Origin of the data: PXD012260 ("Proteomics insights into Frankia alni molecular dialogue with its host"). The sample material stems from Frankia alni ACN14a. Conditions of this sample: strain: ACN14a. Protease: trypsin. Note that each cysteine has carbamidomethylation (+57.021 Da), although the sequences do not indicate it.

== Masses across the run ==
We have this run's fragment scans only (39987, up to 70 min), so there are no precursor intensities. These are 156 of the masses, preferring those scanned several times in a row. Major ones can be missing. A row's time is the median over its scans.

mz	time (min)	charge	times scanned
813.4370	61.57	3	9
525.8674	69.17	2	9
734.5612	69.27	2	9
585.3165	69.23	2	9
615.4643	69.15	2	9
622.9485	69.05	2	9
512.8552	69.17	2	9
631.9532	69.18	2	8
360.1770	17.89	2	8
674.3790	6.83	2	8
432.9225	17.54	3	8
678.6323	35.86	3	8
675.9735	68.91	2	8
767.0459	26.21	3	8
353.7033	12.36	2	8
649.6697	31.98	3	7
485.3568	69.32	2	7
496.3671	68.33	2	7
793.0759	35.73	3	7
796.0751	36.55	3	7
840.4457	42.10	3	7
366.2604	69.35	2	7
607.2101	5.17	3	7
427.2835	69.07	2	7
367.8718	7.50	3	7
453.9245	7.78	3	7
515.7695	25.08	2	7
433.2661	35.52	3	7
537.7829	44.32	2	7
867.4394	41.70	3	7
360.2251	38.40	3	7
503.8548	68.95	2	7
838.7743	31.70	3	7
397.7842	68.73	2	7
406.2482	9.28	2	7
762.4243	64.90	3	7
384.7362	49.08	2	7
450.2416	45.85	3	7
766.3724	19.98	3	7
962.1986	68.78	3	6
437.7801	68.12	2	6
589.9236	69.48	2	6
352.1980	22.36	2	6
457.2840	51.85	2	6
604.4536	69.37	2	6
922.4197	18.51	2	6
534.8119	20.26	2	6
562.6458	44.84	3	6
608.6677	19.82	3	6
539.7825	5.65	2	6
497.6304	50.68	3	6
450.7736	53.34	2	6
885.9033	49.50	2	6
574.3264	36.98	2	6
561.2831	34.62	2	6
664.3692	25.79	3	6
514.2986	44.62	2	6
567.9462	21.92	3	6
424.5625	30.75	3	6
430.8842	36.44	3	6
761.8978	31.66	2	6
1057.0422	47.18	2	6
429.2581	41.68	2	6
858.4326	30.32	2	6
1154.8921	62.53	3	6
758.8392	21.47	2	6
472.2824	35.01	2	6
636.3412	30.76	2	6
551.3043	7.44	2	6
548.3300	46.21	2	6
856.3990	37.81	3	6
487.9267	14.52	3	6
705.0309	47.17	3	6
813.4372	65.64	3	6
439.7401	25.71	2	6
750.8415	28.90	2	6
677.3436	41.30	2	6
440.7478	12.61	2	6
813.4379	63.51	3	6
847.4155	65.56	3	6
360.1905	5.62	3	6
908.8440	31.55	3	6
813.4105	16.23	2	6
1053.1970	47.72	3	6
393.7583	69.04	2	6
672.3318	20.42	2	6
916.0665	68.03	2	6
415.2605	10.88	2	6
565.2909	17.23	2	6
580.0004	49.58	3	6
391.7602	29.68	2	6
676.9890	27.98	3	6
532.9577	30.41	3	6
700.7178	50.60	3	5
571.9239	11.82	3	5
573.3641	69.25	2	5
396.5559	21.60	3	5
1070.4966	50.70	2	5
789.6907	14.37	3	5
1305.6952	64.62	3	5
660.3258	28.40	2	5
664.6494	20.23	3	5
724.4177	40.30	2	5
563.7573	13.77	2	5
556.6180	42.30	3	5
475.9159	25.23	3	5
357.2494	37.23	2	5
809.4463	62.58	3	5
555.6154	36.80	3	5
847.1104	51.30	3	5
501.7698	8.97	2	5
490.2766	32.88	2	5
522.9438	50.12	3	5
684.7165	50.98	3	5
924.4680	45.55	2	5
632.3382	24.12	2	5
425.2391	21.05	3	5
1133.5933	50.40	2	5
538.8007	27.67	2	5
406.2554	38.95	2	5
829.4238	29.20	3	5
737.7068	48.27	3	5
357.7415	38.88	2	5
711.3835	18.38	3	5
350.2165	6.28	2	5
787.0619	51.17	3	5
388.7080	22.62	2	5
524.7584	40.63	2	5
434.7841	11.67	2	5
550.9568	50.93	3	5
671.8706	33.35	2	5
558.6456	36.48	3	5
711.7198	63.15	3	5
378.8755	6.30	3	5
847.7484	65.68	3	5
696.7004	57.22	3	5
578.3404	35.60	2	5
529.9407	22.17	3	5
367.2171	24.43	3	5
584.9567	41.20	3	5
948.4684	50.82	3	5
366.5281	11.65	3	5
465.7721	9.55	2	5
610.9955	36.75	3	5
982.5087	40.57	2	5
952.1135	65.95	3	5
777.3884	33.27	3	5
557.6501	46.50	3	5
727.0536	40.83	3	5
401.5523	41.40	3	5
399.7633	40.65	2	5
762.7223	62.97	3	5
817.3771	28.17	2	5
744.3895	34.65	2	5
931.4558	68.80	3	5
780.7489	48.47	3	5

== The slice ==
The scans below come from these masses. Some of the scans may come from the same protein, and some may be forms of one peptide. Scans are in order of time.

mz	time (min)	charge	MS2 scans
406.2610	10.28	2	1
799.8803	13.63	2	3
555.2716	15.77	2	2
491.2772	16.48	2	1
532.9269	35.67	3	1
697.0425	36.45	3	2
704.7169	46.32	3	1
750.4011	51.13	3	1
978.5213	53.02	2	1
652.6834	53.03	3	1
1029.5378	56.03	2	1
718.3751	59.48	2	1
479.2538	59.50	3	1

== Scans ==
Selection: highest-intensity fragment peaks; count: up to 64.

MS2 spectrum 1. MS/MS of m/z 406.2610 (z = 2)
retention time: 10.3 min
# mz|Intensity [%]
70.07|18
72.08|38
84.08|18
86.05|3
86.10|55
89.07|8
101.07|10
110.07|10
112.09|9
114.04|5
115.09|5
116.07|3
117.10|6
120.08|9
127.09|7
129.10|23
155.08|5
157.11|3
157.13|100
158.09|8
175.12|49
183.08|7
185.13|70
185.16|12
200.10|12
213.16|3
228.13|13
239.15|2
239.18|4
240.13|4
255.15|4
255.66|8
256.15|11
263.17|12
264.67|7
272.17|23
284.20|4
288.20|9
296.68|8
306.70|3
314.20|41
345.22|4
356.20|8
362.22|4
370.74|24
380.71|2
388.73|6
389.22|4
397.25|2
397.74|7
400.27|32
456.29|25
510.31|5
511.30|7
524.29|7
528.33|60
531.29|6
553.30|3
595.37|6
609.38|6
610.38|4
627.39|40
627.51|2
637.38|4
Peak labels: 175.12 [y1] | 272.17 [y2] | 400.27 [y3] | 528.33 [y4] | 264.67 [y4++] | 627.39 [y5] | 314.20 [y5++] | 370.74 [y6++] | 185.13 [b2] | 284.20 [b3] | 157.11 [y1-H2O] | 158.09 [y1-NH3] | 255.15 [y2-NH3] | 510.31 [y4-H2O] | 511.30 [y4-NH3] | 256.15 [y4-NH3++] | 157.13 [a2] | 185.16 [LV-CO internal] | 213.16 [LV internal] | 228.13 [VQ internal] | 70.07 [immonium P] | 72.08 [immonium V] | 84.08 [immonium K-NH3] | 86.10 [immonium L/I] | 101.07 [immonium Q] | 112.09 [immonium R-NH3]
Likeliest peptide: ALVQKPR - 99%

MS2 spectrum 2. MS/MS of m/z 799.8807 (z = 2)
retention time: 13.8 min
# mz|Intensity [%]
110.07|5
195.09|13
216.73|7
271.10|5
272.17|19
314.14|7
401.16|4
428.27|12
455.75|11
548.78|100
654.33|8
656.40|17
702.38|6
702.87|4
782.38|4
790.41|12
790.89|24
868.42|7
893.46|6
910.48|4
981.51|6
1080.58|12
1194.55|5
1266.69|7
Peak labels: 272.17 [y2] | 428.27 [y3] | 910.48 [y9] | 455.75 [y9++] | 548.78 [y11++] | 893.46 [y9-NH3] | 1194.55 [y12-NH3] | 271.10 [b4-H2O] | 401.16 [VDGE internal]
Likeliest peptide: SGGSVDGEGGPAAERPR - 90%
Likely co-fragmented peptide: HGHSVVLVDSGTHPR, charge 2, m/z 799.41; its peaks: 195.09 [b2] | 654.33 [y6] | 868.42 [y8] | 981.51 [y9] | 1080.58 [y10] | 1266.69 [y12]

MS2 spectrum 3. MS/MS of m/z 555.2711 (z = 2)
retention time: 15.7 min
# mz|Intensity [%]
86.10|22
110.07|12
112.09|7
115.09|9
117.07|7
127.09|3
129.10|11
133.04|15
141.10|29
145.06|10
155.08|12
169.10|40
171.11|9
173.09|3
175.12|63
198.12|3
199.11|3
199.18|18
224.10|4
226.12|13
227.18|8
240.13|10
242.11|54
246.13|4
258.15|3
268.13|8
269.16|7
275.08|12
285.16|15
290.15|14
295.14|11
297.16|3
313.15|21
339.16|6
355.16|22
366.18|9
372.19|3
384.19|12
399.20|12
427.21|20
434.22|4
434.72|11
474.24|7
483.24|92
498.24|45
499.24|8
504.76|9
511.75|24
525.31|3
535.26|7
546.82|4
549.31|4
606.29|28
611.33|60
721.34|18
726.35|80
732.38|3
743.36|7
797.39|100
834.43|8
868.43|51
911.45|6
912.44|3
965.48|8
Peak labels: 175.12 [y1] | 290.15 [y2] | 427.21 [y3] | 498.24 [y4] | 611.33 [y5] | 726.35 [y6] | 797.39 [y7] | 399.20 [y7++] | 868.43 [y8] | 434.72 [y8++] | 965.48 [y9] | 483.24 [y9++] | 511.75 [y10++] | 145.06 [b2] | 242.11 [b3] | 313.15 [b4] | 384.19 [b5] | 474.24 [y9-H2O++] | 224.10 [b3-H2O] | 295.14 [b4-H2O] | 366.18 [b5-H2O] | 117.07 [a2] | 285.16 [a4] | 127.09 [GP-CO internal] | 141.10 [PA-CO internal] | 155.08 [GP internal] | 169.10 [PA internal] | 226.12 [GPA internal] | 240.13 [PAA internal] | 297.16 [GPAA internal] | 355.16 [PAAD internal] | 86.10 [immonium L/I] | 110.07 [immonium H] | 112.09 [immonium R-NH3]
Likeliest peptide: SGPAADLAHDR - 99%

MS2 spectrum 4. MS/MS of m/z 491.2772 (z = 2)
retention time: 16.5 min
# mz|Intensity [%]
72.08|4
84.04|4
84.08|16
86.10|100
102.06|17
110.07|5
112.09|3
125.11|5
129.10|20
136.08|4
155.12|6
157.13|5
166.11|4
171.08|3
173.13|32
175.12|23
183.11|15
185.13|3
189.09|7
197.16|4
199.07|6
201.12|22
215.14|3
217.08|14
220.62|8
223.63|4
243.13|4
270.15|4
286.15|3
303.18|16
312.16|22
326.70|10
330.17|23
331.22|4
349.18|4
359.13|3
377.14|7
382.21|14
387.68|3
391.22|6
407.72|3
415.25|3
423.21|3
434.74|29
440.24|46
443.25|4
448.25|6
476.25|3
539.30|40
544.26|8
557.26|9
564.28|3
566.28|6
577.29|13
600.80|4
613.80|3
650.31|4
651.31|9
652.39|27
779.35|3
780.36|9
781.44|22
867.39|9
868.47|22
Peak labels: 175.12 [y1] | 303.18 [y2] | 440.24 [y3] | 539.30 [y4] | 270.15 [y4++] | 652.39 [y5] | 326.70 [y5++] | 781.44 [y6] | 391.22 [y6++] | 868.47 [y7] | 434.74 [y7++] | 201.12 [b2] | 330.17 [b3] | 443.25 [b4] | 286.15 [y2-NH3] | 423.21 [y3-NH3] | 382.21 [y6-H2O++] | 183.11 [b2-H2O] | 312.16 [b3-H2O] | 173.13 [a2] | 415.25 [a4] | 189.09 [SE-CO internal] | 199.07 [SE-H2O internal] | 215.14 [EL-CO internal] | 217.08 [SE internal] | 243.13 [EL internal] | 72.08 [immonium V] | 84.04 [immonium E-H2O] | 86.10 [immonium L/I] | 102.06 [immonium E] | 110.07 [immonium H] | 112.09 [immonium R-NH3]
Likeliest peptide: LSELVHQR - 99%

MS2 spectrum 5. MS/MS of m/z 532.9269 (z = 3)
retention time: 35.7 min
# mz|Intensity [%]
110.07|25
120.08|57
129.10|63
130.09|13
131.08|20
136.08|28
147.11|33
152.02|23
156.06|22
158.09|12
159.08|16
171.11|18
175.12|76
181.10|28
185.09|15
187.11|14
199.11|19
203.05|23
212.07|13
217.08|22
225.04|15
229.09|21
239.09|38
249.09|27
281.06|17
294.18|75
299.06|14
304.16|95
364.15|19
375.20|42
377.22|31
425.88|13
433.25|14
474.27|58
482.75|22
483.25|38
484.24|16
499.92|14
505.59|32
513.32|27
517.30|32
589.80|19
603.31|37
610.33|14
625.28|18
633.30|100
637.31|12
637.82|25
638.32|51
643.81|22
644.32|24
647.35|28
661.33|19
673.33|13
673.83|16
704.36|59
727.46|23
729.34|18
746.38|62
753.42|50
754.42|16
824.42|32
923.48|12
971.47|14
Peak labels: 175.12 [y1] | 304.16 [y2] | 375.20 [y3] | 474.27 [y4] | 603.31 [y5] | 704.36 [y6] | 633.30 [b5] | 746.38 [b6] | 158.09 [y1-NH3] | 120.08 [b2-NH3++]
Likeliest peptide: VRDFDLM(ox)TEVAER - 99%

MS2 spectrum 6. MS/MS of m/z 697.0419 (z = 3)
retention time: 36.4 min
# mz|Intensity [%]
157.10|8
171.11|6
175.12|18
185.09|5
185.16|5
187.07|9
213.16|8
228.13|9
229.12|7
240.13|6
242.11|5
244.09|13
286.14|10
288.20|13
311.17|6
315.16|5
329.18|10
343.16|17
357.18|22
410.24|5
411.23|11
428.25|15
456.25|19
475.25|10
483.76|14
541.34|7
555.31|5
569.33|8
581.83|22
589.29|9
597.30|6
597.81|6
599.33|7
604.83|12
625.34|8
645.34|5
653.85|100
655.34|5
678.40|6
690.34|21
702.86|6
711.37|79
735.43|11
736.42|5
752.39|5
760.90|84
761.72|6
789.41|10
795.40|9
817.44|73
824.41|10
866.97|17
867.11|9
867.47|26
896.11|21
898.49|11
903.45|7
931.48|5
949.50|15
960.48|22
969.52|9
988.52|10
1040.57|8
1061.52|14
Peak labels: 175.12 [y1] | 599.33 [y6] | 483.76 [y10++] | 581.83 [y12++] | 625.34 [y13++] | 653.85 [y14++] | 711.37 [y15++] | 760.90 [y16++] | 817.44 [y17++] | 866.97 [y18++] | 988.52 [y21++] | 171.11 [b2] | 228.13 [b3] | 357.18 [b4] | 456.25 [b5] | 569.33 [b6] | 949.50 [y10-NH3] | 475.25 [y10-NH3++] | 645.34 [y14-NH3++] | 702.86 [y15-NH3++] | 752.39 [y16-NH3++] | 329.18 [a4] | 428.25 [a5] | 541.34 [a6] | 157.10 [SP-CO internal] | 185.09 [SP internal] | 185.16 [VL-CO internal] | 187.07 [GE internal] | 213.16 [VL internal] | 229.12 [EV internal] | 240.13 [PAA internal] | 242.11 [GSP internal] | 244.09 [GGE internal] | 286.14 [GEV internal] | 311.17 [VPGG internal] | 343.16 [GGEV internal] | 867.47 [y18++ isotope]
Likeliest peptide: LGGEVLVDGSPVPGGRPAAANR - 99%
Likely co-fragmented peptide: LGYTGNVTGEDLR, charge 2, m/z 697.85; its peaks: 288.20 [y2] | 690.34 [y6] | 789.41 [y7] | 903.45 [y8] | 960.48 [y9] | 1061.52 [y10]

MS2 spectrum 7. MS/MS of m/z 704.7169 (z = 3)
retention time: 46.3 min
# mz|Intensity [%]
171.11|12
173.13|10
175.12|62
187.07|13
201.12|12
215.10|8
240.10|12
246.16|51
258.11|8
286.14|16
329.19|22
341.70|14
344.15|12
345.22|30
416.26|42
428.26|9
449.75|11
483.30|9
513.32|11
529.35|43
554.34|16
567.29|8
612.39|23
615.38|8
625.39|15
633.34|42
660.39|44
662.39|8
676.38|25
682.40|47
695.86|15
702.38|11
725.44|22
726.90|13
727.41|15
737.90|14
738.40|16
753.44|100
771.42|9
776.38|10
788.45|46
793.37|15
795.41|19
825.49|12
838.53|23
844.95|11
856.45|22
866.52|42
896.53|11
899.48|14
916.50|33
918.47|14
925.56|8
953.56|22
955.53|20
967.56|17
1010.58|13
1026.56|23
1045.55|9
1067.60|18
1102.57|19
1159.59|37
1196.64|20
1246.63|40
Peak labels: 175.12 [y1] | 246.16 [y2] | 345.22 [y3] | 416.26 [y4] | 529.35 [y5] | 660.39 [y6] | 788.45 [y7] | 916.50 [y8] | 1045.55 [y9] | 1102.57 [y10] | 1159.59 [y11] | 1246.63 [y12] | 483.30 [b4] | 554.34 [b5] | 682.40 [b7] | 341.70 [b7++] | 753.44 [b8] | 866.52 [b9] | 953.56 [b10] | 1010.58 [b11] | 1067.60 [b12] | 1196.64 [b13] | 771.42 [y7-NH3] | 899.48 [y8-NH3] | 856.45 [y18-NH3++] | 725.44 [a8] | 925.56 [a10] | 171.11 [VA internal] | 173.13 [LS-CO internal] | 187.07 [GE internal] | 201.12 [LS internal] | 240.10 [EQ-H2O internal] | 258.11 [EQ internal]
Likeliest peptide: RLNVAAGALSGGEQQMLAVAR - 99%

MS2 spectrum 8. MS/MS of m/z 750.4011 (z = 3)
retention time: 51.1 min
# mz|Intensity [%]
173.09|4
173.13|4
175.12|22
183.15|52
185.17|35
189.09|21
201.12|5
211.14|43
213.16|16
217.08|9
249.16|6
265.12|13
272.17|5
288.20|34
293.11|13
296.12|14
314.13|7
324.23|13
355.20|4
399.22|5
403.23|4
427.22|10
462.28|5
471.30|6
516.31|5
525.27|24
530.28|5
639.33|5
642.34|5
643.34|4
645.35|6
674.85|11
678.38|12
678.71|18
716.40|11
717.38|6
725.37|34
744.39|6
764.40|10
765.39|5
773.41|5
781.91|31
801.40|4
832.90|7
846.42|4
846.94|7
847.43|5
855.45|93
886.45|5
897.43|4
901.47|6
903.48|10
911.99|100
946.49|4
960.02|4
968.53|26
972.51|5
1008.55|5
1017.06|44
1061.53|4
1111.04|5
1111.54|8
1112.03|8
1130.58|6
Peak labels: 175.12 [y1] | 530.28 [y4] | 764.40 [y6] | 525.27 [y8++] | 639.33 [y10++] | 674.85 [y11++] | 725.37 [y12++] | 781.91 [y13++] | 855.45 [y14++] | 911.99 [y15++] | 968.53 [y16++] | 1017.06 [y17++] | 678.38 [y17+++] | 217.08 [b2] | 314.13 [b3] | 427.22 [b4] | 903.48 [y15-NH3++] | 960.02 [y16-NH3++] | 1008.55 [y17-NH3++] | 296.12 [b3-H2O] | 189.09 [a2] | 399.22 [a4] | 744.39 [prec-H2O+++] | 173.09 [TA internal] | 183.15 [PI-CO internal] | 211.14 [PI internal] | 324.23 [PII internal] | 471.30 [PIIF internal] | 678.71 [y17+++ isotope]
Likeliest peptide: DTPIIFLTAIDREPHHAFR - 99%

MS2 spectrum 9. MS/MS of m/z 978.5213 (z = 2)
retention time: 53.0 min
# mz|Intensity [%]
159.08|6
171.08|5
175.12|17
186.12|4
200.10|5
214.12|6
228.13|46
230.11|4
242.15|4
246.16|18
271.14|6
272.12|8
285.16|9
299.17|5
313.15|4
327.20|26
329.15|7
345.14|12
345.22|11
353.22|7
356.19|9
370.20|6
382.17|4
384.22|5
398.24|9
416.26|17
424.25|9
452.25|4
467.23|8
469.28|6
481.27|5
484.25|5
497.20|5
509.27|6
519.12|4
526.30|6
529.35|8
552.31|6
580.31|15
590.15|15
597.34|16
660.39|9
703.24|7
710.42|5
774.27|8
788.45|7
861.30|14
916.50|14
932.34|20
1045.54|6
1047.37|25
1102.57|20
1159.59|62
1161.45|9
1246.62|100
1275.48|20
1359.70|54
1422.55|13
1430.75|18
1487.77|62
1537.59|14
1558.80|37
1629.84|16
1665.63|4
Relative to scan 7, this peptide measures about 156.10 Da lighter. Shared peaks include scan 7's y5, y6, y7, y8, y9, y10, y11 and y12. Shifted by that mass: scan 7's b4 to 327.20 (b3 here), b5 to 398.24 (b4 here), b7 to 526.30 (b6 here), b8 to 597.34 (b7 here), b9 to 710.42 (b8 here).
Peak labels: 175.12 [y1] | 246.16 [y2] | 345.22 [y3] | 416.26 [y4] | 529.35 [y5] | 660.39 [y6] | 788.45 [y7] | 916.50 [y8] | 1045.54 [y9] | 1102.57 [y10] | 1159.59 [y11] | 1246.62 [y12] | 1359.70 [y13] | 1430.75 [y14] | 1487.77 [y15] | 1558.80 [y16] | 1629.84 [y17] | 228.13 [b2] | 327.20 [b3] | 398.24 [b4] | 469.28 [b5] | 526.30 [b6] | 597.34 [b7] | 710.42 [b8] | 452.25 [b5-NH3] | 509.27 [b6-NH3] | 186.12 [NV-CO internal] | 200.10 [AAG internal] | 214.12 [NV internal] | 242.15 [VAA internal] | 271.14 [AAGA internal] | 285.16 [NVA internal] | 299.17 [VAAG internal] | 356.19 [NVAA internal]
Likeliest peptide: LNVAAGALSGGEQQMLAVAR - 99%

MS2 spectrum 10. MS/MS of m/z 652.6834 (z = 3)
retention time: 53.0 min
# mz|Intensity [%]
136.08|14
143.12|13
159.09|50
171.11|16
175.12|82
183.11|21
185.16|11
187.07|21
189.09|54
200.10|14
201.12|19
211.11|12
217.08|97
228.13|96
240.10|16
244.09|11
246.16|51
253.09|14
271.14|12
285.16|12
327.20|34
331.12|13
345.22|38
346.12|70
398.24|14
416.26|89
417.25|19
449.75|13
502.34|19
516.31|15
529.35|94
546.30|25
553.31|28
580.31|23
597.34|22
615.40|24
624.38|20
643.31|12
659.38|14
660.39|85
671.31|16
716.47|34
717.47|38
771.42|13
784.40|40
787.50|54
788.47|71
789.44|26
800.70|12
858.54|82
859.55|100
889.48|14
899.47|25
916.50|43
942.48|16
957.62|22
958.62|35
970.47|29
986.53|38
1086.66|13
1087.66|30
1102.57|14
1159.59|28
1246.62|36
Same neutral mass as scan 9, at another charge and at about the same time. Shared peaks include scan 9's y3, y4, y5, y6, y8, y10, y11 and y12.
Peak labels: 175.12 [y1] | 246.16 [y2] | 345.22 [y3] | 416.26 [y4] | 529.35 [y5] | 660.39 [y6] | 916.50 [y8] | 1102.57 [y10] | 1159.59 [y11] | 1246.62 [y12] | 228.13 [b2] | 327.20 [b3] | 398.24 [b4] | 597.34 [b7] | 771.42 [y7-NH3] | 211.11 [b2-NH3] | 580.31 [b7-NH3] | 200.10 [AAG internal] | 244.09 [GGE internal] | 271.14 [AAGA internal] | 285.16 [NVA internal] | 331.12 [SGGE internal]
Likeliest peptide: LNVAAGALSGGEQQMLAVAR - 99%
Likely co-fragmented peptide: SEEVAATLTLLR, charge 2, m/z 651.87; its peaks: 217.08 [b2] | 346.12 [b3] | 502.34 [y4] | 716.47 [y6] | 787.50 [y7] | 858.54 [y8] | 957.62 [y9]

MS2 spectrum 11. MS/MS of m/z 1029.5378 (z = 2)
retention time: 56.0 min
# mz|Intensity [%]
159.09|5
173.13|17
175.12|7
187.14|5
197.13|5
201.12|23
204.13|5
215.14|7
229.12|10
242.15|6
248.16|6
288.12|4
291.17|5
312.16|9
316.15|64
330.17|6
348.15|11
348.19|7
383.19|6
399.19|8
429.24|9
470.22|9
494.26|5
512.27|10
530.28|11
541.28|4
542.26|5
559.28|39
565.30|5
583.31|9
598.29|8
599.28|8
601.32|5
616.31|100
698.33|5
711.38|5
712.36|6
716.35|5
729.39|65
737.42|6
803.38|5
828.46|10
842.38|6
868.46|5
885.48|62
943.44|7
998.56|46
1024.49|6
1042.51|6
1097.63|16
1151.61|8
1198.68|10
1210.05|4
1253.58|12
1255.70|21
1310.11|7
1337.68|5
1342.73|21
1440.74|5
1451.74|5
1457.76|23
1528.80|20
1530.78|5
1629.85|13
Peak labels: 204.13 [y2] | 291.17 [y3] | 348.19 [y4] | 559.28 [y6] | 616.31 [y7] | 729.39 [y8] | 828.46 [y9] | 885.48 [y10] | 998.56 [y11] | 1097.63 [y12] | 1198.68 [y13] | 1255.70 [y14] | 1342.73 [y15] | 1457.76 [y16] | 1528.80 [y17] | 1629.85 [y18] | 201.12 [b2] | 316.15 [b3] | 429.24 [b4] | 530.28 [b5] | 601.32 [b6] | 716.35 [b7] | 803.38 [b8] | 330.17 [y4-H2O] | 541.28 [y6-H2O] | 542.26 [y6-NH3] | 598.29 [y7-H2O] | 599.28 [y7-NH3] | 711.38 [y8-H2O] | 712.36 [y8-NH3] | 868.46 [y10-NH3] | 1440.74 [y16-NH3] | 512.27 [b5-H2O] | 583.31 [b6-H2O] | 698.33 [b7-H2O] | 842.38 [b9-H2O] | 943.44 [b10-H2O] | 1042.51 [b11-H2O] | 173.13 [a2] | 187.14 [LT-CO internal] | 197.13 [LT-H2O internal] | 215.14 [LT internal] | 229.12 [LD internal] | 288.12 [TAD internal]
Likeliest peptide: SLDLTADSGTVLGVLGPNGSGK - 99%

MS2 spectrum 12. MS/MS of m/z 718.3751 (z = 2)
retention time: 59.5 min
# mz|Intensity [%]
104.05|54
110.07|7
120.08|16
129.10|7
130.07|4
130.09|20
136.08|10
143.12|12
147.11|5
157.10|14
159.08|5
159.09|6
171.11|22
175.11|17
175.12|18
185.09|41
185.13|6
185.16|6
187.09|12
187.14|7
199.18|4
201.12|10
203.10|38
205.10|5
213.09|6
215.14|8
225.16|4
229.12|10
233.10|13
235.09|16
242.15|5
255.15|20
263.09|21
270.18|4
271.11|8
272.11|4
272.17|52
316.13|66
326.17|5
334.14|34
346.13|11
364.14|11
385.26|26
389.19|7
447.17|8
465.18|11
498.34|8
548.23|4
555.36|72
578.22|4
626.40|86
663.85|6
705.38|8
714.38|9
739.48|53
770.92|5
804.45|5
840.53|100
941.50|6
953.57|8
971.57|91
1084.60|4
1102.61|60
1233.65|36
Peak labels: 175.12 [y1] | 272.17 [y2] | 385.26 [y3] | 498.34 [y4] | 555.36 [y5] | 626.40 [y6] | 739.48 [y7] | 840.53 [y8] | 971.57 [y9] | 1102.61 [y10] | 1233.65 [y11] | 203.10 [b2] | 334.14 [b3] | 465.18 [b4] | 255.15 [y2-NH3] | 953.57 [y9-H2O] | 1084.60 [y10-H2O] | 185.09 [b2-H2O] | 316.13 [b3-H2O] | 447.17 [b4-H2O] | 578.22 [b5-H2O] | 175.11 [a2] | 143.12 [GL-CO internal] | 171.11 [GL internal] | 185.13 [LA internal] | 187.14 [TL-CO internal] | 205.10 [TM-CO internal] | 215.14 [TL internal] | 233.10 [TM internal] | 235.09 [MM-CO internal] | 242.15 [LAG internal] | 263.09 [MM internal] | 346.13 [TMM-H2O internal] | 364.14 [TMM internal] | 104.05 [immonium M]
Likeliest peptide: TTMMMTLAGLLPR - 99%

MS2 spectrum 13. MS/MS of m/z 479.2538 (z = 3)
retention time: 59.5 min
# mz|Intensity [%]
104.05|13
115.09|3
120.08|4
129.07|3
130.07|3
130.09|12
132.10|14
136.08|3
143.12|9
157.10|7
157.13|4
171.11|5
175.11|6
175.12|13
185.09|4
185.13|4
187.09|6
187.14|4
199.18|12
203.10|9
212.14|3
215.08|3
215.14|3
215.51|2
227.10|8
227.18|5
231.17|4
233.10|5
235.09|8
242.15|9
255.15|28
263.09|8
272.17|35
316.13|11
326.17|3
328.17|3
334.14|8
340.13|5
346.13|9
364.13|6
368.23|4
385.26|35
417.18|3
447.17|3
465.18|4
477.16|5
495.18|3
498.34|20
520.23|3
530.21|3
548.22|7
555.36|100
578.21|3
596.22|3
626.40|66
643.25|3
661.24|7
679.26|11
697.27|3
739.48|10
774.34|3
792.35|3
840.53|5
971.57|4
The same neutral mass as scan 12, in a different charge state and at about the same time. The peaks in common include that scan's y2, y3, y4, y5, y6, y7, y8 and y9.
Peak labels: 175.12 [y1] | 272.17 [y2] | 385.26 [y3] | 498.34 [y4] | 555.36 [y5] | 626.40 [y6] | 739.48 [y7] | 840.53 [y8] | 971.57 [y9] | 203.10 [b2] | 334.14 [b3] | 465.18 [b4] | 596.22 [b5] | 697.27 [b6] | 255.15 [y2-NH3] | 368.23 [y3-NH3] | 185.09 [b2-H2O] | 316.13 [b3-H2O] | 447.17 [b4-H2O] | 578.21 [b5-H2O] | 679.26 [b6-H2O] | 792.35 [b7-H2O] | 175.11 [a2] | 129.07 [AG internal] | 143.12 [GL-CO internal] | 157.13 [LA-CO internal] | 171.11 [GL internal] | 185.13 [LA internal] | 187.14 [TL-CO internal] | 199.18 [LL-CO internal] | 215.08 [TM-H2O internal] | 215.14 [TL internal] | 227.18 [LL internal] | 233.10 [TM internal] | 235.09 [MM-CO internal] | 242.15 [LAG internal] | 263.09 [MM internal] | 346.13 [TMM-H2O internal] | 364.13 [TMM internal] | 495.18 [TMMM internal] | 104.05 [immonium M]
Likeliest peptide: TTMMMTLAGLLPR - 99%

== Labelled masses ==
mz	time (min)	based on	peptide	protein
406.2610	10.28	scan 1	ALVQKPR	ABC transport protein, ATP-binding component (Q0RJY6)
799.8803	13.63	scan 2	SGGSVDGEGGPAAERPR	Two-component regulator (Q0RBZ4)
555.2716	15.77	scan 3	SGPAADLAHDR	ABC transport protein, ATP-binding component (Q0RJY6)
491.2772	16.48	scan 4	LSELVHQR	Two-component regulator (Q0RBZ4)
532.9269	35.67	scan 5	VRDFDLM(ox)TEVAER	Two-component regulator (Q0RBZ4)
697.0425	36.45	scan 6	LGGEVLVDGSPVPGGRPAAANR	ABC transport protein, ATP-binding component (Q0RJY6)
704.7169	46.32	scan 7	RLNVAAGALSGGEQQMLAVAR	ABC transport protein, ATP-binding component (Q0RJY6)
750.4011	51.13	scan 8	DTPIIFLTAIDREPHHAFR	Two-component regulator (Q0RBZ4)
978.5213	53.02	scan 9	LNVAAGALSGGEQQMLAVAR	ABC transport protein, ATP-binding component (Q0RJY6)
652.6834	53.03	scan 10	LNVAAGALSGGEQQMLAVAR	ABC transport protein, ATP-binding component (Q0RJY6)
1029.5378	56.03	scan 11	SLDLTADSGTVLGVLGPNGSGK	ABC transport protein, ATP-binding component (Q0RJY6)
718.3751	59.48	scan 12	TTMMMTLAGLLPR	ABC transport protein, ATP-binding component (Q0RJY6)
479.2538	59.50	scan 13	TTMMMTLAGLLPR	ABC transport protein, ATP-binding component (Q0RJY6)

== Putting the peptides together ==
- Scans 1, 3, 6, 7, 9, 10, 11, 12 and 13: 7 peptides of ABC transport protein, ATP-binding component (FRAAL3531, Q0RJY6). These scans cover residues 37-93, 139-166 and 228-238 of its 254 residues.
- Scans 2, 4, 5 and 8: 4 peptides of Two-component regulator (FRAAL6413, Q0RBZ4). These scans cover residues 5-21, 95-113 and 149-169 of its 212 residues.